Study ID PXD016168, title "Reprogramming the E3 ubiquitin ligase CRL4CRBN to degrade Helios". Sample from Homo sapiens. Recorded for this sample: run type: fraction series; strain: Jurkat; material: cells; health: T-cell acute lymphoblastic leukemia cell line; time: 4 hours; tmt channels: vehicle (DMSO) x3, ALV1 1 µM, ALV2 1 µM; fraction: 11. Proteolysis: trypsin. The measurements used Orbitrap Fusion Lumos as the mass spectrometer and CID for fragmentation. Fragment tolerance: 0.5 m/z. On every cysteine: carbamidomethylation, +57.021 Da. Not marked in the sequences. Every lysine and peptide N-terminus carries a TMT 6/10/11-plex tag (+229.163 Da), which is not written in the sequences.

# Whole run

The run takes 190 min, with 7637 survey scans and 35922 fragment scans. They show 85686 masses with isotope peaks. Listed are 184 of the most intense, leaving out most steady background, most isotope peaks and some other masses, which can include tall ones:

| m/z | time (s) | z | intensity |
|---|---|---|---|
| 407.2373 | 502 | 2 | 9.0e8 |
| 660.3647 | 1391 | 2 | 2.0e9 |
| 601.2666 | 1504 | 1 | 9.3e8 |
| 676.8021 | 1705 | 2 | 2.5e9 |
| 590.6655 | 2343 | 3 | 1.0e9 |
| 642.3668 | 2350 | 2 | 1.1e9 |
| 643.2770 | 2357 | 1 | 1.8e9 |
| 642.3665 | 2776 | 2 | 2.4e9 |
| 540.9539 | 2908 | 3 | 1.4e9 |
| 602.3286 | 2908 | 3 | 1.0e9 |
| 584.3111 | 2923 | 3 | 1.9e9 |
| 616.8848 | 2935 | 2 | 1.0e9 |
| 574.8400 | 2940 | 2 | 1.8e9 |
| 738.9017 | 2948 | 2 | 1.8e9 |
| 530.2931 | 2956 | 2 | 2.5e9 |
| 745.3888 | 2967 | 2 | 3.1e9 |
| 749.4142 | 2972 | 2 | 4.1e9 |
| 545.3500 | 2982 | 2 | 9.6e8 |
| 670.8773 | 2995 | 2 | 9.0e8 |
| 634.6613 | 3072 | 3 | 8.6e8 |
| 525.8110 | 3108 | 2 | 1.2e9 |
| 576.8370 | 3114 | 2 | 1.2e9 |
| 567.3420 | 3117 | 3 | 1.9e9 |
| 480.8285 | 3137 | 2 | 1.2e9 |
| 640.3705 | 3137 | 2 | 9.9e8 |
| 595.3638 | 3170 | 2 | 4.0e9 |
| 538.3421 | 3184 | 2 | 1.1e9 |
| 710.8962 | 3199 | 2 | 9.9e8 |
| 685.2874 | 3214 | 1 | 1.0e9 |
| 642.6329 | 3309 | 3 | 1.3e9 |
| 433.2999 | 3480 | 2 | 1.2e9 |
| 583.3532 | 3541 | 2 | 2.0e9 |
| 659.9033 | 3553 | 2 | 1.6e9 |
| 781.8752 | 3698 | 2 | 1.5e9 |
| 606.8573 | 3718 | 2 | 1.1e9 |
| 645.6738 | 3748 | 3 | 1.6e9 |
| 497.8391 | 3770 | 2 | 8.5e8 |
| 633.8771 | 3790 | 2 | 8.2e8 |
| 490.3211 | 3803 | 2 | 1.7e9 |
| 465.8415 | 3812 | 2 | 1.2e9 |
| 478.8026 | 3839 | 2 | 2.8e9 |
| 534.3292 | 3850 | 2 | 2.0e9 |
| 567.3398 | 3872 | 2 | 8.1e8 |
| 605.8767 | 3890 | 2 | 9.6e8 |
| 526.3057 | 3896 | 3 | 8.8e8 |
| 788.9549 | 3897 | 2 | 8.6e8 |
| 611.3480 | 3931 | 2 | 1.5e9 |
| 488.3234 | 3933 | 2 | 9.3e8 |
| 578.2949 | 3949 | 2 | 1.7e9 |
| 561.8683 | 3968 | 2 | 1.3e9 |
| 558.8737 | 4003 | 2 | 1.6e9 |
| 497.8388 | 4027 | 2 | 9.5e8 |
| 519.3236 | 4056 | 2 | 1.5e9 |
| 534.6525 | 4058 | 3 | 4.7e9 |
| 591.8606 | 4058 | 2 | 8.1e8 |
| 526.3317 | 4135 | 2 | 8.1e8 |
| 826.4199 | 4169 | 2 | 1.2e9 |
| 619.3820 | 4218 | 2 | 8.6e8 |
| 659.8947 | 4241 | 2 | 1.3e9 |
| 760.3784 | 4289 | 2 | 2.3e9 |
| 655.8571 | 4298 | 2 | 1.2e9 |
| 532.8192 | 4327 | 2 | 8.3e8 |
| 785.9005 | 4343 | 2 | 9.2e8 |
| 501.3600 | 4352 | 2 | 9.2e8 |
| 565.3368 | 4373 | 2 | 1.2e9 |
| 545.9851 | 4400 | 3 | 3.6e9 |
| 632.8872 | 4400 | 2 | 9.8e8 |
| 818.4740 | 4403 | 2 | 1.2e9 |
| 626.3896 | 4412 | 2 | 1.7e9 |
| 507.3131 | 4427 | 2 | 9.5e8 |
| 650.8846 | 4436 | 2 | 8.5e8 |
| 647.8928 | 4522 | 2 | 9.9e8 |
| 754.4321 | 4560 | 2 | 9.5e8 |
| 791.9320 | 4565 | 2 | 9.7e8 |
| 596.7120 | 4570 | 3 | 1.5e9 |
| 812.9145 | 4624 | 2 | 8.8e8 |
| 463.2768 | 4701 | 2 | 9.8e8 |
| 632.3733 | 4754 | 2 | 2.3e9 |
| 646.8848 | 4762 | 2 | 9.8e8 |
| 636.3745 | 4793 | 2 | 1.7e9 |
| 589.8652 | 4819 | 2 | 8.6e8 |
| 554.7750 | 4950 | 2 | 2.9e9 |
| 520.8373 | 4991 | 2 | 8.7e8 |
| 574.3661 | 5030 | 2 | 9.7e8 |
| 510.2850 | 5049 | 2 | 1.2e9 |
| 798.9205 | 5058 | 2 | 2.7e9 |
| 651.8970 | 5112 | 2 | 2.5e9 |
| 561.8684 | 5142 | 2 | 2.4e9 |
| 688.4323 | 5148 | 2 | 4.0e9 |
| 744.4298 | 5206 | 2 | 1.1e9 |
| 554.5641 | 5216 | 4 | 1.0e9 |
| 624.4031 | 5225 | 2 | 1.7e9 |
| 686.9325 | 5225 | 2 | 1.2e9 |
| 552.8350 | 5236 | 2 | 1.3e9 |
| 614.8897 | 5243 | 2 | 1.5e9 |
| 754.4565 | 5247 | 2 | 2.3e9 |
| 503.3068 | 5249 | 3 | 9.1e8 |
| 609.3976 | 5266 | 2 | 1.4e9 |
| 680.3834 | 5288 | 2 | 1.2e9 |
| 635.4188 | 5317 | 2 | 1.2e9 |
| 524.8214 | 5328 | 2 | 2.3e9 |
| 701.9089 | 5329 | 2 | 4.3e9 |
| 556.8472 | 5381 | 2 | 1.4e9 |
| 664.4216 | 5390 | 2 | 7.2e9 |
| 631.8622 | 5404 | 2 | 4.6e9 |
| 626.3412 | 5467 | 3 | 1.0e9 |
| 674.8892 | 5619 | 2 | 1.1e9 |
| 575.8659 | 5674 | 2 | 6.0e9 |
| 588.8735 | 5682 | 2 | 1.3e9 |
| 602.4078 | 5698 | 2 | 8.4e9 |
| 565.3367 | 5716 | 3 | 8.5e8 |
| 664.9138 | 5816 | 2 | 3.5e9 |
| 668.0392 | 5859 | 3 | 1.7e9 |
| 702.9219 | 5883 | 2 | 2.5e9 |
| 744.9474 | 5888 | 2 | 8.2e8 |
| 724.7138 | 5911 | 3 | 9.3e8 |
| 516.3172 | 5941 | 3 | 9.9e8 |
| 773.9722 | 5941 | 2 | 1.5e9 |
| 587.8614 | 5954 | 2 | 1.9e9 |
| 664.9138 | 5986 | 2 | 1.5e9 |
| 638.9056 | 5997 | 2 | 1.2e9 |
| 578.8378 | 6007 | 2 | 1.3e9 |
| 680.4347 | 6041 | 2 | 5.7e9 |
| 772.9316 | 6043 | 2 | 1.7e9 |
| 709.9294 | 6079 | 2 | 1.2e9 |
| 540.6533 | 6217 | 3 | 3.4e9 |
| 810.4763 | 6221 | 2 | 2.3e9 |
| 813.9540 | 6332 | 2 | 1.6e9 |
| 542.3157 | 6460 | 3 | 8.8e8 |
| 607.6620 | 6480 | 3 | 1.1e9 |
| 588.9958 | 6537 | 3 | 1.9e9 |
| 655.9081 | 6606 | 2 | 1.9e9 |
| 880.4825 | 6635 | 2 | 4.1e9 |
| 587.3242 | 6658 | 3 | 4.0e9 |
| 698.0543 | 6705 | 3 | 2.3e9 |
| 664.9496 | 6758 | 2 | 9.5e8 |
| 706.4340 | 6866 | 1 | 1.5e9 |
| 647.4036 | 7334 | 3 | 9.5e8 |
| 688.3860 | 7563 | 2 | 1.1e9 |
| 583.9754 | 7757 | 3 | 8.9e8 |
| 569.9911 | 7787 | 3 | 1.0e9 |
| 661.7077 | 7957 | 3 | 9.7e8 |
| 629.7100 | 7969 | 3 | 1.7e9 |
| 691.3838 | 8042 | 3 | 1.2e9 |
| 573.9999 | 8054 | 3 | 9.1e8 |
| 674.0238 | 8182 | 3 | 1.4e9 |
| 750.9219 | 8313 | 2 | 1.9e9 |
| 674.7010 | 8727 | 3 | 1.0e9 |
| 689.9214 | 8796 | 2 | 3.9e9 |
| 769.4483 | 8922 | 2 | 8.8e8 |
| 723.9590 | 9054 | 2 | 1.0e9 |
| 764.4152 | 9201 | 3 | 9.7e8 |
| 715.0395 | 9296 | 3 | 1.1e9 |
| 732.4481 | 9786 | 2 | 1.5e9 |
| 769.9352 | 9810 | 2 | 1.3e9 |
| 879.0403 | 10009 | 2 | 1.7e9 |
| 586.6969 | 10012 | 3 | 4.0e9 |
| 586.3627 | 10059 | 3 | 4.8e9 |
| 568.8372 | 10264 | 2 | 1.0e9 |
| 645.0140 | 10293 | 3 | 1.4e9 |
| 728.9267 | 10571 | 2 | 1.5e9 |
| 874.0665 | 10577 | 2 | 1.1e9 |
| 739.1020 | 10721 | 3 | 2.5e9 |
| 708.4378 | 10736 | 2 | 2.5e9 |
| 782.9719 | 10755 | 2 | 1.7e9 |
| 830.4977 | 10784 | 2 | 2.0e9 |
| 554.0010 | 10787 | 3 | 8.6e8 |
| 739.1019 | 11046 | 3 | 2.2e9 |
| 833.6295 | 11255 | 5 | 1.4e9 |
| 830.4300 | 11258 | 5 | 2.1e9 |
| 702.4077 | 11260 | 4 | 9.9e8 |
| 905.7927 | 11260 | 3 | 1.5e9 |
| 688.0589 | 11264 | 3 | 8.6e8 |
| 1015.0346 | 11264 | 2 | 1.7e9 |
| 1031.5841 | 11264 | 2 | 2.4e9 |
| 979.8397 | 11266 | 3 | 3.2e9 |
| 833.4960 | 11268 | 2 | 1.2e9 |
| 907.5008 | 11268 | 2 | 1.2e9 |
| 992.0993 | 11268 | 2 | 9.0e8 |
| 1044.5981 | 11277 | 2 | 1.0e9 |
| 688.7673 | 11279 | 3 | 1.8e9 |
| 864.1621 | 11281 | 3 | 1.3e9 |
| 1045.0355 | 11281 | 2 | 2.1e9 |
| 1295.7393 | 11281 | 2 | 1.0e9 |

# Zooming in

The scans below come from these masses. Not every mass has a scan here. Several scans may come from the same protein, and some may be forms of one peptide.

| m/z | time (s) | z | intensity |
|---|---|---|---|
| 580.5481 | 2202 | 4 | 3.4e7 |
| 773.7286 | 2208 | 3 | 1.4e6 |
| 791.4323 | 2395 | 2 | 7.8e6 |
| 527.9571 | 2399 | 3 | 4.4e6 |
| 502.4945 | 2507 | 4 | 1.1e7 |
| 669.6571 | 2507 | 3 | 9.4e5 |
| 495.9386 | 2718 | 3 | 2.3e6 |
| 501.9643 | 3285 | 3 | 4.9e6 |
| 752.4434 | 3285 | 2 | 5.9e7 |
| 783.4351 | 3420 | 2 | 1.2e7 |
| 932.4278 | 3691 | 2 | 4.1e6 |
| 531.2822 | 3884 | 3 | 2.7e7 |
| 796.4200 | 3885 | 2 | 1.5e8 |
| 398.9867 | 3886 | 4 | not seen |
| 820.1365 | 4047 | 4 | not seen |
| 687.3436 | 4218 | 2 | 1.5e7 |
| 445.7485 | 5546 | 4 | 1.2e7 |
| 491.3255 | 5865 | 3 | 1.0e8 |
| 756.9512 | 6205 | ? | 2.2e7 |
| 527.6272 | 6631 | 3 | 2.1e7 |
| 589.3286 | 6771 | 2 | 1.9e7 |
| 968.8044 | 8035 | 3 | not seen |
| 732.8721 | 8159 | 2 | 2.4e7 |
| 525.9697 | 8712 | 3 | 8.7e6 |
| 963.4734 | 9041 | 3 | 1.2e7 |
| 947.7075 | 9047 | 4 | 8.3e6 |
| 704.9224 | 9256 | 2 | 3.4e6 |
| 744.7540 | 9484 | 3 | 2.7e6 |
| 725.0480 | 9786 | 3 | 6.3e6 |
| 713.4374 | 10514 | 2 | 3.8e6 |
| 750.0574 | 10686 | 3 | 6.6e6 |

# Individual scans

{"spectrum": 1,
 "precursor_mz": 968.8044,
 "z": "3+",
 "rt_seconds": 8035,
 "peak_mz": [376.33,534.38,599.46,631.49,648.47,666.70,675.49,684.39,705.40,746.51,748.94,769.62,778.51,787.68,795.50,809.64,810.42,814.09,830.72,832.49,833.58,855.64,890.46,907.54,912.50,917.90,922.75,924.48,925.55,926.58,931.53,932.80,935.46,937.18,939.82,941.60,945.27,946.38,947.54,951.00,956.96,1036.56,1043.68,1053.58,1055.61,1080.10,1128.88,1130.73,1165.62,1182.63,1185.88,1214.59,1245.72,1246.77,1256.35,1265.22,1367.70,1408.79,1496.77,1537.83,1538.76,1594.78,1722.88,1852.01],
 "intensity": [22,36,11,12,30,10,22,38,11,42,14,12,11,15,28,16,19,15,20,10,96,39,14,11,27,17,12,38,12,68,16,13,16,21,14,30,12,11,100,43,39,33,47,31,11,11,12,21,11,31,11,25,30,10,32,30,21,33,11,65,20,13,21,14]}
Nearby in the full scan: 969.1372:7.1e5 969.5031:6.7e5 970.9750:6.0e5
Matched peaks: {"y(1) +K": 376.33, "y(3) +GT": 534.38, "y(4) +N": 648.47, "y(5) +M(ox)": 795.50, "y(6) +E": 924.48, "y(7) +E": 1053.58, "y(8) +E": 1182.63, "y(10) +GQ": 1367.70, "y(10)(2+)": 684.39, "y(11) +E": 1496.77, "y(11)(2+)": 748.94, "y(12)(2+) +Y": 830.72, "y(14)(2+) +SD": 931.53, "y(16)(2+) +PL": 1036.56, "y(17)(2+) +S": 1080.10, "b(3) +LQQ": 599.46, "b(4) +F": 746.51, "b(5) +S": 833.58, "b(7) +PL": 1043.68, "b(8) +S": 1130.73, "b(9) +D": 1245.72, "b(10) +Y": 1408.79, "b(11) +E": 1537.83, "b(11)(2+)": 769.62, "b(12) +G": 1594.78, "b(13) +Q": 1722.88, "b(14) +E": 1852.01, "b(14)(2+)": 926.58, "b(16)(2+) +EE": 1055.61, "b(17)(2+) +M(ox)": 1128.88, "b(19)(2+) +NG": 1214.59, "b(20)(2+) +T": 1265.22, "y(4)-NH3": 631.49, "y(5)-NH3": 778.51, "y(6)-NH3": 907.54, "y(8)-NH3": 1165.62, "y(10)-H2O(2+)": 675.49, "b(6)-H2O": 912.50, "b(20)-H2O(2+)": 1256.35, "y(6) 13C": 925.55, "b(9) 13C": 1246.77, "b(11) 13C": 1538.76}
Call: LQQFSPLSDYEGQEEEM(ox)NGTK
Confidence: 99%

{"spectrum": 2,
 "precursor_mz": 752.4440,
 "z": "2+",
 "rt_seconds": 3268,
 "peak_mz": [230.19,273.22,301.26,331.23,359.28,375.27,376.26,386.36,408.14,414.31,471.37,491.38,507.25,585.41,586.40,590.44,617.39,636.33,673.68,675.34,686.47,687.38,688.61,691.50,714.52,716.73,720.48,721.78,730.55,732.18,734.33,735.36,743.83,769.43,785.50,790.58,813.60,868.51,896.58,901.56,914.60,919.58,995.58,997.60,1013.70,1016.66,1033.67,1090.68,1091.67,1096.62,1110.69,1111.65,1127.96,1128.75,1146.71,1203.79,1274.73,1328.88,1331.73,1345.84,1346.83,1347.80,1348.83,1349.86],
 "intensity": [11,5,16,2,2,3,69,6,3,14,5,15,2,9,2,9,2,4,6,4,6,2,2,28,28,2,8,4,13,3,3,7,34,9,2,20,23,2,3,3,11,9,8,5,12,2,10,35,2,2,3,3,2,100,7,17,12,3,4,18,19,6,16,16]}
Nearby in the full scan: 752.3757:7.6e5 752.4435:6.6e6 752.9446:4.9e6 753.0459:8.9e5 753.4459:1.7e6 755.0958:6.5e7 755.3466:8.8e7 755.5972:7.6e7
Matched peaks: {"y(1) +K": 376.26, "y(2) +D": 491.38, "y(3) +V": 590.44, "y(4) +T": 691.50, "y(5) +V": 790.58, "y(6) +E": 919.58, "y(7) +N": 1033.67, "y(8) +G": 1090.68, "y(9) +I": 1203.79, "b(1) +A": 301.26, "b(2) +I": 414.31, "b(3) +G": 471.37, "b(4) +N": 585.41, "b(5) +E": 714.52, "b(6) +V": 813.60, "b(7) +T": 914.60, "b(8) +V": 1013.70, "b(9) +D": 1128.75, "y(1)-NH3": 359.28, "y(6)-H2O": 901.56, "y(7)-NH3": 1016.66, "b(7)-H2O": 896.58, "b(8)-H2O": 995.58, "b(9)-H2O": 1110.69, "b(9)-NH3": 1111.65, "a(1)": 273.22, "a(2)": 386.36, "a(5)": 686.47, "a(6)": 785.50, "precursor-H2O(2+)": 743.83, "b(4) 13C": 586.40, "y(8) 13C": 1091.67}
Call: AIGNEVTVDK
Confidence: 99%

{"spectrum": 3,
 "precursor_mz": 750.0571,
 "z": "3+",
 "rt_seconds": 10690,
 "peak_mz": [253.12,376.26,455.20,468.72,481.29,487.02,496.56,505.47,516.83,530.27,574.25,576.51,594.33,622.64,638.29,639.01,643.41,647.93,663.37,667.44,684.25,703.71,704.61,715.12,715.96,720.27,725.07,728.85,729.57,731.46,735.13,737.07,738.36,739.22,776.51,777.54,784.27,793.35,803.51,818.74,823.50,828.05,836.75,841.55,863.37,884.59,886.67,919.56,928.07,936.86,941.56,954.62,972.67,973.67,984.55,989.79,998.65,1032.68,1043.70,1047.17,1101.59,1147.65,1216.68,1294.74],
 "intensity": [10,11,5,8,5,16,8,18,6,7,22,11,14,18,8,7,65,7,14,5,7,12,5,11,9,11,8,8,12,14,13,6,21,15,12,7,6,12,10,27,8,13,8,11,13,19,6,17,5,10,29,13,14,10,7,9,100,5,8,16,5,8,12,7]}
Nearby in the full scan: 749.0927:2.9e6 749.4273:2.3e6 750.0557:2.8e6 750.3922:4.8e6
Matched peaks: {"y(2) +PH": 253.12, "y(4) +NN": 481.29, "y(5) +L": 594.33, "y(6) +H": 731.46, "y(8) +TS": 919.56, "y(9) +L": 1032.68, "y(9)(2+)": 516.83, "y(10) +D": 1147.65, "y(10)(2+)": 574.25, "y(11) +F": 1294.74, "y(11)(2+)": 647.93, "y(14)(2+) +PTI": 803.51, "b(3) +DNA": 530.27, "b(4) +I": 643.41, "b(6) +PT": 841.55, "b(7) +I": 954.62, "b(8) +F": 1101.59, "b(9) +D": 1216.68, "b(13)(2+)": 828.05, "b(14)(2+) +L": 884.59, "b(15)(2+) +N": 941.56, "b(16)(2+) +N": 998.65, "b(17)(2+) +P": 1047.17, "y(11)-H2O(2+)": 639.01, "y(16)-H2O(2+)": 886.67, "b(6)-H2O": 823.50, "b(16)-H2O(2+)": 989.79}
Call: DNAIPTIFDLTSHLNNPH
Confidence: 99%

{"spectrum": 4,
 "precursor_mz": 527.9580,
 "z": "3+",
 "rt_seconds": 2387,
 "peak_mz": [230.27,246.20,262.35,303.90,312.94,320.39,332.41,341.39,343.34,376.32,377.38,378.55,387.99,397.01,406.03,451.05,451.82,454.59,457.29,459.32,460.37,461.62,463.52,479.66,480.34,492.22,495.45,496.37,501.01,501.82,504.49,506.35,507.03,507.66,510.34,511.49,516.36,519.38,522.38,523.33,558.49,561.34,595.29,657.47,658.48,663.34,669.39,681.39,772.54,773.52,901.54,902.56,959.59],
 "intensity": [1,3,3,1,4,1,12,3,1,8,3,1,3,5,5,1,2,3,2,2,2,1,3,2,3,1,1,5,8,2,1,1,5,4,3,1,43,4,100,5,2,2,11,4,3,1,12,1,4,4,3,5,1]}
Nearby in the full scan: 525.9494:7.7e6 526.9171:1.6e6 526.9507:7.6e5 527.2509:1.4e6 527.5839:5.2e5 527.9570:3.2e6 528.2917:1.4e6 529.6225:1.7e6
Matched peaks: {"y(1) +K": 376.32, "y(6)(2+)": 463.52, "b(4)": 657.47, "b(5) +D": 772.54, "b(6) +E": 901.54, "y(4)-H2O(2+)": 332.41, "precursor-H2O(3+)": 522.38, "y(1) 13C": 377.38}
Call: NLTVDEGTM(ox)K
Confidence: 99%

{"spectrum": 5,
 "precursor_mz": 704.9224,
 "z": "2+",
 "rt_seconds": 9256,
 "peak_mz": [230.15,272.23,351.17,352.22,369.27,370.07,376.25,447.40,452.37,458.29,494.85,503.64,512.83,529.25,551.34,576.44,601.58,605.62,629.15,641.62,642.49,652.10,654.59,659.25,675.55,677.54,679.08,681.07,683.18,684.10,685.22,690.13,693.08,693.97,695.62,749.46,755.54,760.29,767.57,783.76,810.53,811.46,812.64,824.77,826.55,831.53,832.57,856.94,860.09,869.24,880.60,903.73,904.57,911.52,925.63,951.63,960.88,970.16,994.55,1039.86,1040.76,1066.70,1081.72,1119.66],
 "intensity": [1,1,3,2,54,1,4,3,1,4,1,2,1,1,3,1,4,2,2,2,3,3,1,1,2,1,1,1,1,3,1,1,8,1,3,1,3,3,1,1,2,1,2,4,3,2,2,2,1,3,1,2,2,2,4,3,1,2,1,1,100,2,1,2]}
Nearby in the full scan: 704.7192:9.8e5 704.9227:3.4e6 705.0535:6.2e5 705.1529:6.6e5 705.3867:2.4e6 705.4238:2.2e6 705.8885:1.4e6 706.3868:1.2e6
Matched peaks: {"y(3) +PPR": 369.27, "y(9)": 951.63, "b(2) +ID": 458.29, "b(4) +AL": 642.49, "b(5) +L": 755.54, "b(6) +A": 826.55, "b(7) +V": 925.63, "b(8) +D": 1040.76, "y(3)-H2O": 351.17, "y(3) 13C": 370.07}
Call: IDALLAVDPPR
Confidence: 99%

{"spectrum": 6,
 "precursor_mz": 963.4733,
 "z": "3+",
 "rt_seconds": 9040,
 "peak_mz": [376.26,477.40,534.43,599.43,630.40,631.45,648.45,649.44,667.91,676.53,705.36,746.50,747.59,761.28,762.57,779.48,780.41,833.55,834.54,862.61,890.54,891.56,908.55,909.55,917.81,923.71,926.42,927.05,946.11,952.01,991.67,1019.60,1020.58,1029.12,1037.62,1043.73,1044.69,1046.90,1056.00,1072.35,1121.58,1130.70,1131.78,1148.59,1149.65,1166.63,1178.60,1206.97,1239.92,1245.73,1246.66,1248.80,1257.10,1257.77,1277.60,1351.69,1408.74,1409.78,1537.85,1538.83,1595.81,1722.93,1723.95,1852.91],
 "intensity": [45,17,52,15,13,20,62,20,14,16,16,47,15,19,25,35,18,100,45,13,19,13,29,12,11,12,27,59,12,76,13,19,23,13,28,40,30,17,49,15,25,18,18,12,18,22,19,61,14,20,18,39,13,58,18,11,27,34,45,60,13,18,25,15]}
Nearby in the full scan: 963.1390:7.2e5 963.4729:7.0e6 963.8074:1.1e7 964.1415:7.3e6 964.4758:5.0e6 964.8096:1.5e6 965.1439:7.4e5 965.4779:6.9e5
Against scan 1, the neutral mass is about 15.99 Da lighter. The peaks in common include that scan's b(9), b(10), b(11), b(13), b(14)(2+), y(1), y(3) and y(4). Shifted by that mass, divided by the ion's charge: that scan's b(19)(2+) to 1206.97, b(20)(2+) to 1257.10, y(5) to 779.48, y(6) to 908.55, y(7) to 1037.62.
Matched peaks: {"y(1) +K": 376.26, "y(2) +T": 477.40, "y(3) +G": 534.43, "y(4) +N": 648.45, "y(5) +M": 779.48, "y(6) +E": 908.55, "y(7) +E": 1037.62, "y(8) +E": 1166.63, "y(10) +GQ": 1351.69, "y(10)(2+)": 676.53, "y(14)(2+)": 923.71, "y(17)(2+) +SPL": 1072.35, "b(3) +LQQ": 599.43, "b(4) +F": 746.50, "b(5) +S": 833.55, "b(7) +PL": 1043.73, "b(8) +S": 1130.70, "b(9) +D": 1245.73, "b(10) +Y": 1408.74, "b(10)(2+)": 705.36, "b(11) +E": 1537.85, "b(13) +GQ": 1722.93, "b(14)(2+) +E": 926.42, "b(19)(2+)": 1206.97, "b(20)(2+) +T": 1257.10, "y(4)-H2O": 630.40, "y(4)-NH3": 631.45, "y(5)-NH3": 762.57, "y(6)-H2O": 890.54, "y(7)-NH3": 1020.58, "y(8)-H2O": 1148.59, "y(8)-NH3": 1149.65, "y(9)-NH3": 1277.60, "y(7)-H2O or y(16)-H2O(2+)": 1019.60, "y(4) 13C": 649.44, "b(4) 13C": 747.59, "y(5) 13C": 780.41, "b(5) 13C": 834.54, "y(6) 13C": 909.55, "b(7) 13C": 1044.69, "b(9) 13C": 1246.66}
Call: LQQFSPLSDYEGQEEEMNGTK
Confidence: 99%

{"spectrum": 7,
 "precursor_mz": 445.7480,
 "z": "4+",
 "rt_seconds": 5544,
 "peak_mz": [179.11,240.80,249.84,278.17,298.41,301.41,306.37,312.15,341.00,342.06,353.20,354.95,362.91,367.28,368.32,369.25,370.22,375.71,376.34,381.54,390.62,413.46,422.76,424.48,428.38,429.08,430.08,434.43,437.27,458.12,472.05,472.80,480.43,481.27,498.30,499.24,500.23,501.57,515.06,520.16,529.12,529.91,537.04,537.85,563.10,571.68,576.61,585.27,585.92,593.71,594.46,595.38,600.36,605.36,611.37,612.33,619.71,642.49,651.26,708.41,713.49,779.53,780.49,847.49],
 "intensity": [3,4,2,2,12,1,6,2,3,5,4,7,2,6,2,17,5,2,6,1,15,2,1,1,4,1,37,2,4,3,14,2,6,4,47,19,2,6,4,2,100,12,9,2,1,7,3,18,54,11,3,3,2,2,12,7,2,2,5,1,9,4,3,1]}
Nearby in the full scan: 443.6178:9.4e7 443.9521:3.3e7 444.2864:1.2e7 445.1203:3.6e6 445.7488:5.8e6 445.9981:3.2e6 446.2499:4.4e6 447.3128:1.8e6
Matched peaks: {"y(2) +HR": 312.15, "y(3) +G": 369.25, "y(4) +E": 498.30, "y(5) +L": 611.37, "y(9)(2+)": 537.04, "y(10)(2+) +L": 593.71, "b(1) +H": 367.28, "b(2) +L": 480.43, "b(3)(2+) +D": 298.41, "b(5) +LA": 779.53, "b(7)(2+) +YN": 529.12, "b(8)(2+) +L": 585.27, "b(6)(2+) or y(12)(3+)": 472.05, "b(1) 13C": 368.32, "y(3) 13C": 370.22, "y(4) 13C": 499.24}
Call: HLDLAYNLLEGHR
Confidence: 99%

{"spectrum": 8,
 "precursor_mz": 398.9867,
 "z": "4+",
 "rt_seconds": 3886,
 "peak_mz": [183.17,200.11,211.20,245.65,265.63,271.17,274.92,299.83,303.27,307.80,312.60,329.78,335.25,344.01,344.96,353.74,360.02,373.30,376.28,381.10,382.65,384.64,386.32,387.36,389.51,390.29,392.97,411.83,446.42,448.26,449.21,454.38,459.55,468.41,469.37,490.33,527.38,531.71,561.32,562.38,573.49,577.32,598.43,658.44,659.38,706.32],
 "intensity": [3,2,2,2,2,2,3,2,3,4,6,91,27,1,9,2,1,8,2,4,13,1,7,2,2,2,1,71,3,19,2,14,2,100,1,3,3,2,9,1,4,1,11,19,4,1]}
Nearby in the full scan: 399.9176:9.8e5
Matched peaks: {"y(2) +CR": 335.25, "y(3) +L": 448.26, "y(4) +L": 561.32, "y(5) +P": 658.44, "y(5)(2+)": 329.78, "y(8)(2+) +AHL": 490.33, "b(3)(2+) +RLD": 307.80, "b(5)(2+) +AH": 411.83, "b(6)(2+) +L": 468.41, "b(7)(3+) +P": 344.96, "b(8)(2+) +L": 573.49, "b(8)(3+)": 382.65, "y(3) 13C": 449.21, "y(4) 13C": 562.38, "y(5) 13C": 659.38}
Call: RLDAHLPLLCR
Confidence: 99%

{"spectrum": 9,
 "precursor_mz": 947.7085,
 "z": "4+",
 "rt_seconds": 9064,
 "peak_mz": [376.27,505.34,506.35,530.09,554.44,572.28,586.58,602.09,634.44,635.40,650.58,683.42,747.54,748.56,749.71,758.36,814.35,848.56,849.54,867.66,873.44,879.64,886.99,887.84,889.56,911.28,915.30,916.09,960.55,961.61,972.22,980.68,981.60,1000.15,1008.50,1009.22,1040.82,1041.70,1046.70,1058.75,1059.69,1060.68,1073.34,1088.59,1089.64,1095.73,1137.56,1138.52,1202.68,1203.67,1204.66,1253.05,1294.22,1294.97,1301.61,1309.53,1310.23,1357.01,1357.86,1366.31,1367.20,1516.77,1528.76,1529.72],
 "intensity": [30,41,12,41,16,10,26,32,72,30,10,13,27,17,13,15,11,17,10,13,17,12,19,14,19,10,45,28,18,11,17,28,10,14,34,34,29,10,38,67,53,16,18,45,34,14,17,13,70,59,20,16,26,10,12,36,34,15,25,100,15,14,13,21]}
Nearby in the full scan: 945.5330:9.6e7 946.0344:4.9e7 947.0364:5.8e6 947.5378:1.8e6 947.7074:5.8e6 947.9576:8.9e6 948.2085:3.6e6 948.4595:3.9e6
Matched peaks: {"y(1) +K": 376.27, "y(2) +E": 505.34, "y(3) +E": 634.44, "y(4) +L": 747.54, "y(5) +T": 848.56, "y(6) +L": 961.61, "y(7) +P": 1058.75, "y(7)(2+)": 530.09, "y(8)(2+) +L": 586.58, "y(16)(2+)": 1008.50, "y(18)(2+) +EE": 1137.56, "b(6)": 889.56, "b(7) +A": 960.55, "b(8) +Q": 1088.59, "b(9) +N": 1202.68, "b(10)(2+) +P": 650.58, "b(16)(2+)": 980.68, "b(17)(2+) +G": 1009.22, "b(22)(2+)": 1309.53, "b(17)-H2O(2+)": 1000.15, "b(5)-NH3 or b(12)(2+)": 758.36, "y(2) 13C": 506.35, "y(3) 13C": 635.40, "y(5) 13C": 849.54, "y(7) 13C": 1059.69, "b(8) 13C": 1089.64, "b(9) 13C": 1203.67}
Call: ETNNSNAQNPSEEEGEGQDEDILPLTLEEK
Confidence: 99%

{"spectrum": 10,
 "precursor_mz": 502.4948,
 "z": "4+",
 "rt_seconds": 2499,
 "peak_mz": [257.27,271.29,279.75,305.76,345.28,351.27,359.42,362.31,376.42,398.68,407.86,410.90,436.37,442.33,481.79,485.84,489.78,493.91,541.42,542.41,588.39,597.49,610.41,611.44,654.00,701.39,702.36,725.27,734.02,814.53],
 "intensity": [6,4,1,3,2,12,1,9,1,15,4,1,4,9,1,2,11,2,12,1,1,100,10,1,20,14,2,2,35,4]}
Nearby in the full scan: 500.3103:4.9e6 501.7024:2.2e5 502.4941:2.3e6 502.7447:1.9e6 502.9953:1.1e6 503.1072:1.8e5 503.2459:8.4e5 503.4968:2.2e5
Matched peaks: {"y(9)(2+)": 597.49, "y(9)(3+)": 398.68, "y(10)(2+) +L": 654.00, "y(10)(3+)": 436.37, "y(11)(2+) +C": 734.02, "y(11)(3+)": 489.78, "b(1) +D": 345.28, "b(2) +P": 442.33, "b(3) +V": 541.42, "b(4) +C": 701.39, "b(4)(2+)": 351.27, "b(5) +L": 814.53, "b(5)(2+)": 407.86, "b(3) 13C": 542.41, "b(4) 13C": 702.36}
Call: DPVCLPCDHVHCLR
Confidence: 99%

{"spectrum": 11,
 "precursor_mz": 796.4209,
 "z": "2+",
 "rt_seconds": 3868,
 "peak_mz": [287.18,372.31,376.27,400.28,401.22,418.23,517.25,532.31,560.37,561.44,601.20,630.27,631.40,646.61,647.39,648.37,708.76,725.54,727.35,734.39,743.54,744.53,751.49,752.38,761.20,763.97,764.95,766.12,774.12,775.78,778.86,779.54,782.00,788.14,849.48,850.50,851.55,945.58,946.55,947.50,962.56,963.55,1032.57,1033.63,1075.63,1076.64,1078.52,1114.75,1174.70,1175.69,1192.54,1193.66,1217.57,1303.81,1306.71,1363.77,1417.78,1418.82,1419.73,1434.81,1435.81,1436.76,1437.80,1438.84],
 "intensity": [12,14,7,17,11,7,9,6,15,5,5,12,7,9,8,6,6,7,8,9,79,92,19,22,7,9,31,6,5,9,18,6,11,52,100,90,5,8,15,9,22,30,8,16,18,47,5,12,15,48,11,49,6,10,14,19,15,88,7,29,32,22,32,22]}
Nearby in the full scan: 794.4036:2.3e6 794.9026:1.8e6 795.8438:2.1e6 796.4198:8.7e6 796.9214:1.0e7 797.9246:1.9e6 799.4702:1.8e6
Matched peaks: {"y(3) +QDR": 418.23, "y(4) +V": 517.25, "y(6) +IL": 743.54, "y(8) +SD": 945.58, "y(9) +S": 1032.57, "y(10) +C": 1192.54, "b(1) +G": 287.18, "b(3) +IC": 560.37, "b(4) +S": 647.39, "b(5) +S": 734.39, "b(6) +D": 849.48, "b(7) +I": 962.56, "b(8) +L": 1075.63, "b(9) +V": 1174.70, "b(11) +QD": 1417.78, "y(6)-H2O": 725.54, "a(2)": 372.31, "a(3)": 532.31, "b(2) or y(3)-H2O": 400.28, "b(3) 13C": 561.44}
Call: GICSSDILVQDR
Confidence: 99%

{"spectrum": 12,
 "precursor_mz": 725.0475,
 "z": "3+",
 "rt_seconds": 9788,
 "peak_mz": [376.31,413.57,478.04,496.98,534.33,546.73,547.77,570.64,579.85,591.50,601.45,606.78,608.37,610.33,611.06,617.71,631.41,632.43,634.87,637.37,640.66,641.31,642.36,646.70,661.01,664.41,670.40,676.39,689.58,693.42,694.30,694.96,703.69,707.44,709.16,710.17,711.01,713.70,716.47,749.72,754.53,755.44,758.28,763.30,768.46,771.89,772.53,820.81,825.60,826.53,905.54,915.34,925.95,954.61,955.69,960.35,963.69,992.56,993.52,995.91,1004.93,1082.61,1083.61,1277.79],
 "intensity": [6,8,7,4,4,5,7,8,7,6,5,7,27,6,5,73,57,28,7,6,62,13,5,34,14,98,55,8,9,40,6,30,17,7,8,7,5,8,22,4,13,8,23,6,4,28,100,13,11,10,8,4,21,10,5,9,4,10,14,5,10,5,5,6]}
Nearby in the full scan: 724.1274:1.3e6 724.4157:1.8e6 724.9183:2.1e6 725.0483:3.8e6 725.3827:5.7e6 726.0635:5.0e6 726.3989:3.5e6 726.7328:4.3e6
Matched peaks: {"y(5)": 534.33, "y(6) +P": 631.41, "y(7) +H": 768.46, "y(8) +H": 905.54, "y(9) +S": 992.56, "y(9)(2+)": 496.98, "y(11)(2+) +QV": 610.33, "b(3) +TFY": 641.31, "b(4) +I": 754.53, "b(5) +A": 825.60, "b(6) +E": 954.61, "b(7) +Q": 1082.61, "b(8)(2+) +V": 591.50, "b(9)(2+) +S": 634.87, "b(10)(2+) +H": 703.69, "b(11)(2+) +H": 771.89, "b(12)(2+) +P": 820.81, "b(14)(2+) +PI": 925.95, "b(14)(3+)": 617.71, "b(15)(3+) +S": 646.70, "b(16)(2+) +A": 1004.93, "b(16)(3+)": 670.40, "b(15)-H2O(2+)": 960.35, "y(6) 13C": 632.43, "b(3) 13C": 642.36, "b(4) 13C": 755.44, "b(6) 13C": 955.69, "b(7) 13C": 1083.61}
Call: TFYIAEQVSHHPPISAF
Confidence: 99%

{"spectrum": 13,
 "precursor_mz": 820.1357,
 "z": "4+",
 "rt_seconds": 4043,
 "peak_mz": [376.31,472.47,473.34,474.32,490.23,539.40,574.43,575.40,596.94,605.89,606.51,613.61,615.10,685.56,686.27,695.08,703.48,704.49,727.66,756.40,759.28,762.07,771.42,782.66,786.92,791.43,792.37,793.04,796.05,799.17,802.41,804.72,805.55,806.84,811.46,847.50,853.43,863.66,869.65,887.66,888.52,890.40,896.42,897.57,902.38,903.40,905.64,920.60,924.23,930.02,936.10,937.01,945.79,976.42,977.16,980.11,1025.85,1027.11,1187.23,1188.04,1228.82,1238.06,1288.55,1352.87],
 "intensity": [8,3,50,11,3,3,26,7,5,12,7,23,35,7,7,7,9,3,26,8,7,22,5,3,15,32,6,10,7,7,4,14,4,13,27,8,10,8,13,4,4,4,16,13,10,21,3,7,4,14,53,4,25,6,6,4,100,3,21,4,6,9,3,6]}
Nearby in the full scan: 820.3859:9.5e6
Matched peaks: nothing assigned
Call: no peptide assigned

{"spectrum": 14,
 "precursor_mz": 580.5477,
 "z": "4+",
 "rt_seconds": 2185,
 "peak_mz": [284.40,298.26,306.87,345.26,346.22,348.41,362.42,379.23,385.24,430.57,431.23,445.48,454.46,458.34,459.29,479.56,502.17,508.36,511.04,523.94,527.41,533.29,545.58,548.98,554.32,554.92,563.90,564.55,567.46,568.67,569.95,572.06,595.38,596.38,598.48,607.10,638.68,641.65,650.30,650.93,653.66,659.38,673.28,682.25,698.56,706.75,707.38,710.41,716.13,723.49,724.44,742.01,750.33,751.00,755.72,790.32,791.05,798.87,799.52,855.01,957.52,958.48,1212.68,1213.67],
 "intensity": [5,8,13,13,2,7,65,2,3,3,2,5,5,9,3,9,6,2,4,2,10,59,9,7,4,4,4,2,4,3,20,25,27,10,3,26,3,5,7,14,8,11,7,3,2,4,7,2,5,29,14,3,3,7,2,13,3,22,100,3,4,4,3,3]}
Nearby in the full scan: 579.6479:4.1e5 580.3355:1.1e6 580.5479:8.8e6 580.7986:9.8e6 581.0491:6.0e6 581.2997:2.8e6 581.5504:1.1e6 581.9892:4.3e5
Matched peaks: {"y(4)": 508.36, "y(8)": 957.52, "y(8)(2+)": 479.56, "y(11) +PAS": 1212.68, "y(11)(2+)": 607.10, "y(12)(2+) +S": 650.30, "y(14)(2+) +SL": 750.33, "y(18)(3+)": 659.38, "b(1) +D": 345.26, "b(2) +L": 458.34, "b(3) +H": 595.38, "b(3)(2+)": 298.26, "b(8)(2+)": 554.32, "a(3)": 567.46, "b(4)(2+) or y(6)(2+)": 362.42, "y(15)(3+) or b(13)(3+)": 533.29, "y(16)-H2O(3+) or y(16)-NH3(3+)": 569.95, "b(4) or y(6)": 723.49, "y(15)(2+) or b(13)(2+)": 798.87, "b(2) 13C": 459.29, "b(3) 13C": 596.38}
Call: DLHQPSLSPASPHSQGFER
Confidence: 99%

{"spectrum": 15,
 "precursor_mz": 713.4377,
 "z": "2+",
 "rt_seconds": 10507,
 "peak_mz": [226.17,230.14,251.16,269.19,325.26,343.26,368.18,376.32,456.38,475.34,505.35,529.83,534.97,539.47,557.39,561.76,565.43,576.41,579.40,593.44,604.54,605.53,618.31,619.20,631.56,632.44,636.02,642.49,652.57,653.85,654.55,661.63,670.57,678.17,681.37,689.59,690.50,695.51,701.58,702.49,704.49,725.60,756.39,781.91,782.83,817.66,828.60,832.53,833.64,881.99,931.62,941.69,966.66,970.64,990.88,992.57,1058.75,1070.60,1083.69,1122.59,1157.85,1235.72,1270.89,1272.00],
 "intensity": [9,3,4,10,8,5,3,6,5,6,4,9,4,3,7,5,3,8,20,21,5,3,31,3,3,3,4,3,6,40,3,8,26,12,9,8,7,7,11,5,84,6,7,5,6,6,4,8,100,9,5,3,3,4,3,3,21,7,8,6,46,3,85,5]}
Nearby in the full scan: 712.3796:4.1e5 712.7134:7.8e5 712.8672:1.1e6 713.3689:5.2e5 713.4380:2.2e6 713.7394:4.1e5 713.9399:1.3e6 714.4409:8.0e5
Matched peaks: {"y(2) +LH": 269.19, "y(3) +V": 368.18, "y(5) +PQ": 593.44, "y(8) +TIY": 970.64, "y(9) +L": 1083.69, "b(1) +I": 343.26, "b(2) +L": 456.38, "b(3) +T": 557.39, "b(4) +I": 670.57, "b(5) +Y": 833.64, "b(7) +PQ": 1058.75, "b(8) +V": 1157.85, "b(9) +L": 1270.89, "y(2)-H2O": 251.16, "y(5)-NH3": 576.41, "b(3)-H2O": 539.47, "b(4)-H2O": 652.57, "a(4)": 642.49, "precursor-H2O(2+)": 704.49, "b(9) 13C": 1272.00}
Call: ILTIYPQVLH
Confidence: 99%

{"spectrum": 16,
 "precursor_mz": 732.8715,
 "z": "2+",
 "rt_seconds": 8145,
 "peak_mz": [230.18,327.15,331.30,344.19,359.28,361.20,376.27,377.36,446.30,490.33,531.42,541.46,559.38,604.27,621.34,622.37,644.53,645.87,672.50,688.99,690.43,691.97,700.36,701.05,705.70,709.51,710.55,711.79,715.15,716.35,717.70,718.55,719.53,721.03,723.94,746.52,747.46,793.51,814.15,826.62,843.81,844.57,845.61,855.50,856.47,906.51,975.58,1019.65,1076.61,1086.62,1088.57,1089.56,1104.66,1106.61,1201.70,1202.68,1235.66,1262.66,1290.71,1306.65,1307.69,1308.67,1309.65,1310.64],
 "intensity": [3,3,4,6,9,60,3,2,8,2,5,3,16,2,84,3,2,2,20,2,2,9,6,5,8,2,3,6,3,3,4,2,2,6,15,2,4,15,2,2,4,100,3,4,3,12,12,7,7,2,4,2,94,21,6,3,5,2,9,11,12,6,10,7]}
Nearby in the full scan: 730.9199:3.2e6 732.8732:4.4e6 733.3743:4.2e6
Matched peaks: {"y(2) +WR": 361.20, "y(3) +E": 490.33, "y(4) +M": 621.34, "y(6) +GD": 793.51, "y(7) +L": 906.51, "y(8) +L": 1019.65, "y(9) +S": 1106.61, "b(1) +E": 359.28, "b(2) +S": 446.30, "b(3) +L": 559.38, "b(4) +L": 672.50, "b(6) +GD": 844.57, "b(7) +M": 975.58, "b(8) +E": 1104.66, "b(9) +W": 1290.71, "y(2)-NH3": 344.19, "y(4)-NH3": 604.27, "y(9)-H2O": 1088.57, "b(3)-H2O": 541.46, "b(6)-H2O": 826.62, "b(8)-H2O": 1086.62, "a(1)": 331.30, "a(3)": 531.42, "a(4)": 644.53, "a(8)": 1076.61, "a(9)": 1262.66, "precursor-H2O(2+)": 723.94, "y(4) 13C": 622.37, "b(6) 13C": 845.61}
Call: ESLLGDMEWR
Confidence: 99%

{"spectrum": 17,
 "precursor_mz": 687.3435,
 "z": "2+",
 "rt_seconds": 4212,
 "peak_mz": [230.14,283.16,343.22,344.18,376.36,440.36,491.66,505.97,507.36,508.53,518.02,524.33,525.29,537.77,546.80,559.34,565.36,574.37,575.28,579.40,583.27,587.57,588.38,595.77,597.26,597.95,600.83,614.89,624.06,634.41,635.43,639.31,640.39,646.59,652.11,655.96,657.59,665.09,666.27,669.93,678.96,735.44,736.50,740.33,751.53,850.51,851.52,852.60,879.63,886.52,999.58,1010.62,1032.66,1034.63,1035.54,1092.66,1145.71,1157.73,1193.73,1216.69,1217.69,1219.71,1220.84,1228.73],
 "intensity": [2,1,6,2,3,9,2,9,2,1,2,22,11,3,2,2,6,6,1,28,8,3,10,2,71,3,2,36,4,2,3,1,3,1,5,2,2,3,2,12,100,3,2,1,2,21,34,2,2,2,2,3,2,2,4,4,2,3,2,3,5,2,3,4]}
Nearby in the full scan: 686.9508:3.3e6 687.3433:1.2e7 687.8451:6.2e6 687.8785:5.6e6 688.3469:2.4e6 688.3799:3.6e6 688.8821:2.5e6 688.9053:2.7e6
Matched peaks: {"y(2) +TY": 283.16, "y(5) +PSG": 524.33, "b(1) +L": 343.22, "b(4) +YQT": 735.44, "b(5) +D": 850.51, "b(7) +PS": 1034.63}
Call: LYQTDPSGTY
Confidence: 99%

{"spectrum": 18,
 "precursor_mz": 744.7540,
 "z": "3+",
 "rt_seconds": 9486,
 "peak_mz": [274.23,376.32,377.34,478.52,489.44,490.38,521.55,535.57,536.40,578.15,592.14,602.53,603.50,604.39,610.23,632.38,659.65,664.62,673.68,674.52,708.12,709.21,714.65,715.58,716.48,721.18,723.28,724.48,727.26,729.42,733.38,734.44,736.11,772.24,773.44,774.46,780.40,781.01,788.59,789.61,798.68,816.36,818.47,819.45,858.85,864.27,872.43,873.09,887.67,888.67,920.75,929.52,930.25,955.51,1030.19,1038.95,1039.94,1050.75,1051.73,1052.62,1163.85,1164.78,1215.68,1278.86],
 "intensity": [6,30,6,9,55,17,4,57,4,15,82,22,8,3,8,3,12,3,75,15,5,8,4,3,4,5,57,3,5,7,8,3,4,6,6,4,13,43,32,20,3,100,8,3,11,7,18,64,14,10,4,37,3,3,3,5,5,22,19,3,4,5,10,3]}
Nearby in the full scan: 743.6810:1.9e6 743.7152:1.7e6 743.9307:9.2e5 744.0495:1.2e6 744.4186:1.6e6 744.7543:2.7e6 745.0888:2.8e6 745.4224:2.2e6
Matched peaks: {"y(1) +K": 376.32, "y(2) +L": 489.44, "y(3) +L": 602.53, "y(5) +DA": 788.59, "y(6) +V": 887.67, "y(7) +Y": 1050.75, "y(8) +I": 1163.85, "y(10)(2+) +HN": 708.12, "b(5)": 818.47, "b(6) +H": 955.51, "b(6)(2+)": 478.52, "b(7)(2+) +N": 535.57, "b(8)(2+) +I": 592.14, "b(10)(2+) +YV": 723.28, "b(11)(2+) +D": 780.40, "b(12)(2+) +A": 816.36, "b(13)(2+) +L": 872.43, "y(4) or b(9)(2+)": 673.68, "y(1) 13C": 377.34, "y(2) 13C": 490.38, "y(5) 13C": 789.61, "b(5) 13C": 819.45}
Call: EIMSQHNIYVDALLK
Confidence: 99%

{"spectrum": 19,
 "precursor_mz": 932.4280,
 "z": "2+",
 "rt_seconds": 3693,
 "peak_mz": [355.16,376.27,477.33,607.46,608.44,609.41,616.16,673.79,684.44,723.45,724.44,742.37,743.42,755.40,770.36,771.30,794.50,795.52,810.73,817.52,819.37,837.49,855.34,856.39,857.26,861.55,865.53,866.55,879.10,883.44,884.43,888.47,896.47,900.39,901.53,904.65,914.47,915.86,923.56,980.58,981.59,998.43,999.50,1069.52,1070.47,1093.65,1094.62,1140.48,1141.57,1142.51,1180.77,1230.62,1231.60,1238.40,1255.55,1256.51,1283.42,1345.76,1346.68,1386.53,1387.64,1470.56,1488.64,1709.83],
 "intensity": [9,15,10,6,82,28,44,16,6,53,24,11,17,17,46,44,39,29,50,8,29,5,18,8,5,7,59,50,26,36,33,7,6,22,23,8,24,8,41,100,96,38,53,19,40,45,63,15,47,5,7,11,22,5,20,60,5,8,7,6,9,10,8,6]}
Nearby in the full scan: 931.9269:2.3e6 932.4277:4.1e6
Matched peaks: nothing assigned
Call: no peptide assigned

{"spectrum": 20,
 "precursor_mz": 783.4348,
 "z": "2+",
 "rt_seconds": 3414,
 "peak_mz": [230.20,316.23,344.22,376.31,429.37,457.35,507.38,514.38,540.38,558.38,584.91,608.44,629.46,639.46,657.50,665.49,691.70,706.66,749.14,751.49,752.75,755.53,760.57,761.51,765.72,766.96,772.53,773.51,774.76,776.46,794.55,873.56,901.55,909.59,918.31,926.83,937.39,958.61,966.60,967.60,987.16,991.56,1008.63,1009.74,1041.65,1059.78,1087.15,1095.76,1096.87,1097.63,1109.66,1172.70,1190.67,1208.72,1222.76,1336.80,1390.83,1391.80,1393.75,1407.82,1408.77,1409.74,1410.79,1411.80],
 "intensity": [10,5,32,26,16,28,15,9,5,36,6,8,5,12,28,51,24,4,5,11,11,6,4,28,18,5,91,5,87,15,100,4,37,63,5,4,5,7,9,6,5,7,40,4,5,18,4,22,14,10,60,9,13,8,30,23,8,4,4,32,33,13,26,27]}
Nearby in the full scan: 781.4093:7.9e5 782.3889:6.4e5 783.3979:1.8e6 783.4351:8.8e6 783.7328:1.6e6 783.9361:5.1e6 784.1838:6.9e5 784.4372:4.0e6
Compared with scan 4, this peptide measures about 16.00 Da lighter. Shared peaks include that scan's b(4), b(5), b(6) and y(1).
Matched peaks: {"y(1) +K": 376.31, "y(2) +M": 507.38, "y(3) +T": 608.44, "y(4) +G": 665.49, "y(5) +E": 794.55, "y(6) +D": 909.59, "y(7) +V": 1008.63, "y(8) +T": 1109.66, "y(9) +L": 1222.76, "b(1) +N": 344.22, "b(2) +L": 457.35, "b(3) +T": 558.38, "b(4) +V": 657.50, "b(5) +D": 772.53, "b(6) +E": 901.55, "b(7) +G": 958.61, "b(8) +T": 1059.78, "b(9) +M": 1190.67, "y(5)-H2O": 776.46, "y(7)-NH3": 991.56, "b(3)-H2O": 540.38, "b(4)-H2O": 639.46, "b(5)-NH3": 755.53, "b(8)-H2O": 1041.65, "b(9)-H2O": 1172.70, "a(1)": 316.23, "a(2)": 429.37, "a(4)": 629.46, "a(6)": 873.56, "precursor-H2O(2+)": 774.76, "b(5) 13C": 773.51, "y(7) 13C": 1009.74}
Call: NLTVDEGTMK
Confidence: 99%

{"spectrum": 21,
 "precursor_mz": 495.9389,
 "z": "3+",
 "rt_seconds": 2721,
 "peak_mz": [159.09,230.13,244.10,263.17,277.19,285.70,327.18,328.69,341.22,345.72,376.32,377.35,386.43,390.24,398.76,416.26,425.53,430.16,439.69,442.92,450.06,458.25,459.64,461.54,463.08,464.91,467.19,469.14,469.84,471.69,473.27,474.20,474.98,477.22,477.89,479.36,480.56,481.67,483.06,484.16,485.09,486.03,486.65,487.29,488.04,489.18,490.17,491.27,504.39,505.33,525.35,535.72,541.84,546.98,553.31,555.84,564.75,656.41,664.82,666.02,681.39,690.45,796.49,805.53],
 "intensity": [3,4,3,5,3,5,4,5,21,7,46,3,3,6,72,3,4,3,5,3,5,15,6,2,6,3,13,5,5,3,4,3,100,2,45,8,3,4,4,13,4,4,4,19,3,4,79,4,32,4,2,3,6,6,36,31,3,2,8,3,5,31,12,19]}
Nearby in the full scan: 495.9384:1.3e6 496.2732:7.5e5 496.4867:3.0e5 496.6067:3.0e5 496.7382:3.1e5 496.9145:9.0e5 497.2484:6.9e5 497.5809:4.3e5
Matched peaks: {"y(1) +K": 376.32, "y(2) +Q": 504.39, "y(3) +W": 690.45, "y(4) +D": 805.53, "y(5)(2+) +Q": 467.19, "b(1) +W": 416.26, "b(2) +H": 553.31, "b(3) +Q": 681.39, "b(3)(2+)": 341.22, "b(4) +D": 796.49, "b(4)(2+)": 398.76, "b(6)(2+) +WQ": 555.84, "y(2)-NH3": 487.29, "y(5)-H2O(2+)": 458.25, "a(2)": 525.35, "precursor-H2O(3+)": 490.17, "imm(W)": 159.09, "y(1) 13C": 377.35, "y(2) 13C": 505.33}
Call: WHQDWQK
Confidence: 99%

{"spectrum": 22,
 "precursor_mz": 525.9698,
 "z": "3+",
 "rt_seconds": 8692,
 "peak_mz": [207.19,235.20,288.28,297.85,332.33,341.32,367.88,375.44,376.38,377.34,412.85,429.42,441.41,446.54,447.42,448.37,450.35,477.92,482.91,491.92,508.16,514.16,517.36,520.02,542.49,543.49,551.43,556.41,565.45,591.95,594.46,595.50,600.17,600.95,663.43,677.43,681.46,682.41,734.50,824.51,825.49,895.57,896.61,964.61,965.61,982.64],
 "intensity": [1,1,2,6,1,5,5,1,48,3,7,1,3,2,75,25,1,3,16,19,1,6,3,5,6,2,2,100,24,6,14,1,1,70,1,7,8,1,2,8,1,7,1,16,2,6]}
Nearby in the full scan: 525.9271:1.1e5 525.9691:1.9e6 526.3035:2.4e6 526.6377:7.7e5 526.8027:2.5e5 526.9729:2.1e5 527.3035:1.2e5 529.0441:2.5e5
Matched peaks: {"y(1) +K": 376.38, "y(2) +A": 447.42, "y(3) +F": 594.46, "y(3)(2+)": 297.85, "y(4) +S": 681.46, "y(4)(2+)": 341.32, "b(4)": 677.43, "b(5) +F": 824.51, "b(5)(2+)": 412.85, "b(6) +A": 895.57, "b(7) +S": 982.64, "b(7)(2+)": 491.92, "b(8)(2+) +F": 565.45, "b(9)(2+) +A": 600.95, "y(5)-H2O(2+)": 367.88, "y(6)-H2O(2+)": 441.41, "y(8)-H2O(2+)": 551.43, "b(7)-H2O": 964.61, "b(7)-H2O(2+)": 482.91, "b(8)-H2O(2+)": 556.41, "b(9)-H2O(2+)": 591.95, "precursor-H2O(3+)": 520.02, "y(1) 13C": 377.34, "y(3) 13C": 595.50, "y(4) 13C": 682.41, "b(5) 13C": 825.49, "b(6) 13C": 896.61}
Call: VQGYFASFAK
Confidence: 99%

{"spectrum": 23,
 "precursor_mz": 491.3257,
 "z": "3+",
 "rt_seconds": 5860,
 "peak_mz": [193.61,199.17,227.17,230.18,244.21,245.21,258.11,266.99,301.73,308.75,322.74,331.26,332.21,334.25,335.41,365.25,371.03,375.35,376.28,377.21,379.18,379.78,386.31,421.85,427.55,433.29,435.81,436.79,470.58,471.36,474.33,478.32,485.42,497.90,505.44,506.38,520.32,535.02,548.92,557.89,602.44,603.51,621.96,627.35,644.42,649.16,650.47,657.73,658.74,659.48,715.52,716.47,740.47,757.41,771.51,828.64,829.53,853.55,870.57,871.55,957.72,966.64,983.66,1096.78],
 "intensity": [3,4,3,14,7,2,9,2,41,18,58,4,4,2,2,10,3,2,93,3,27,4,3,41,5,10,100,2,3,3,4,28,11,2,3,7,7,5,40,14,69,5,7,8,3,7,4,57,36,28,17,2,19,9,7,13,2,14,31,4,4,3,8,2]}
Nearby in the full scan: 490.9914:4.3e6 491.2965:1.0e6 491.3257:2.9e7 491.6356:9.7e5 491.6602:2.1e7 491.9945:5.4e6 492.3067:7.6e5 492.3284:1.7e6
Matched peaks: {"y(1) +K": 376.28, "y(3) +LL": 602.44, "y(3)(2+)": 301.73, "y(4) +L": 715.52, "y(5) +L": 828.64, "y(6) +E": 957.72, "b(1) +R": 386.31, "b(1)(2+)": 193.61, "b(2)(2+) +E": 258.11, "b(3) +E": 644.42, "b(3)(2+)": 322.74, "b(4) +L": 757.41, "b(4)(2+)": 379.18, "b(5) +L": 870.57, "b(5)(2+)": 435.81, "b(6) +L": 983.66, "b(7) +L": 1096.78, "b(7)(2+)": 548.92, "y(2)-H2O": 471.36, "b(3)-NH3": 627.35, "b(5)-NH3": 853.55, "precursor-H2O(3+)": 485.42, "y(1) 13C": 377.21, "y(3) 13C": 603.51, "y(4) 13C": 716.47, "y(5) 13C": 829.53, "b(5) 13C": 871.55}
Call: REELLLLK
Confidence: 99%

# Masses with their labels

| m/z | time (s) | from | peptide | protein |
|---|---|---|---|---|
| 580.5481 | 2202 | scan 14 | DLHQPSLSPASPHSQGFER | OSBPL8 |
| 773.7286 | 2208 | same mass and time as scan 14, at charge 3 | DLHQPSLSPASPHSQGFER | OSBPL8 |
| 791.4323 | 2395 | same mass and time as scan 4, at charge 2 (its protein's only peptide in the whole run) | NLTVDEGTM(ox)K | HAGH (rests on one peptide) |
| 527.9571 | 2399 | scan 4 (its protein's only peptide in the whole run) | NLTVDEGTM(ox)K | HAGH (rests on one peptide) |
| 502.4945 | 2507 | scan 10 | DPVCLPCDHVHCLR | RNF213 |
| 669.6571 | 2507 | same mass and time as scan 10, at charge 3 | DPVCLPCDHVHCLR | RNF213 |
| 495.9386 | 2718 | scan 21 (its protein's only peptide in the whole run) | WHQDWQK | ARSK (rests on one peptide) |
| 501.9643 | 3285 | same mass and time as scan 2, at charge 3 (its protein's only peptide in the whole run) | AIGNEVTVDK | CDC16 (rests on one peptide) |
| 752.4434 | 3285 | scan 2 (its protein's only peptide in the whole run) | AIGNEVTVDK | CDC16 (rests on one peptide) |
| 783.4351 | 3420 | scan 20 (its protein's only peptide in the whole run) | NLTVDEGTMK | HAGH (rests on one peptide) |
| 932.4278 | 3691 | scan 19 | unassigned | - |
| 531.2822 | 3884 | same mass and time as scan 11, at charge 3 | GICSSDILVQDR | RNF213 |
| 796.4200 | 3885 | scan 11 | GICSSDILVQDR | RNF213 |
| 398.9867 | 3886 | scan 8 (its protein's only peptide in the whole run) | RLDAHLPLLCR | HPS6 (rests on one peptide) |
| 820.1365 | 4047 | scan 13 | unassigned | - |
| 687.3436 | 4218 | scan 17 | LYQTDPSGTY | PSMA7 (or a close relative) |
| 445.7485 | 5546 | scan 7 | HLDLAYNLLEGHR | STK11IP |
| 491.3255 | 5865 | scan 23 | REELLLLK | RNF213 |
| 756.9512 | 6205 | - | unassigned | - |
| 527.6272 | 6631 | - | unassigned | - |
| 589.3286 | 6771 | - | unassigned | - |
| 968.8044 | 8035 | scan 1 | LQQFSPLSDYEGQEEEM(ox)NGTK | TASOR |
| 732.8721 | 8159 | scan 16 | ESLLGDMEWR | RNF213 |
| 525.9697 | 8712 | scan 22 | VQGYFASFAK | RNF213 |
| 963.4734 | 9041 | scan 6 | LQQFSPLSDYEGQEEEMNGTK | TASOR |
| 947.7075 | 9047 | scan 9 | ETNNSNAQNPSEEEGEGQDEDILPLTLEEK | THAP12 |
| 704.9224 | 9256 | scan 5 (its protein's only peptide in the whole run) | IDALLAVDPPR | MNX1 (rests on one peptide) |
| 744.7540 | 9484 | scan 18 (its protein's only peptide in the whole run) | EIMSQHNIYVDALLK | VPS50 (rests on one peptide) |
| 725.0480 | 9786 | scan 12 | TFYIAEQVSHHPPISAF | OSBPL8 |
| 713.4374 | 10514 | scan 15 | ILTIYPQVLH | RNF213 |
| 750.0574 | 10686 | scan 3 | DNAIPTIFDLTSHLNNPH | THAP12 |

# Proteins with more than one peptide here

- Scans 3 and 9: 2 peptides of 52 kDa repressor of the inhibitor of the protein kinase (THAP12, O43422). These scans cover residues 79-96 and 131-160 of its 761 residues.
- Scans 10, 11, 15, 16, 22 and 23: 6 peptides of E3 ubiquitin-protein ligase RNF213 (RNF213, Q63HN8). These scans cover residues 955-964, 1144-1151, 2916-2937, 3831-3840 and 4006-4019 of its 5207 residues.
- Scans 12 and 14: 2 peptides of Oxysterol-binding protein-related protein 8 (OSBPL8, Q9BZF1). These scans cover residues 58-76 and 505-521 of its 889 residues.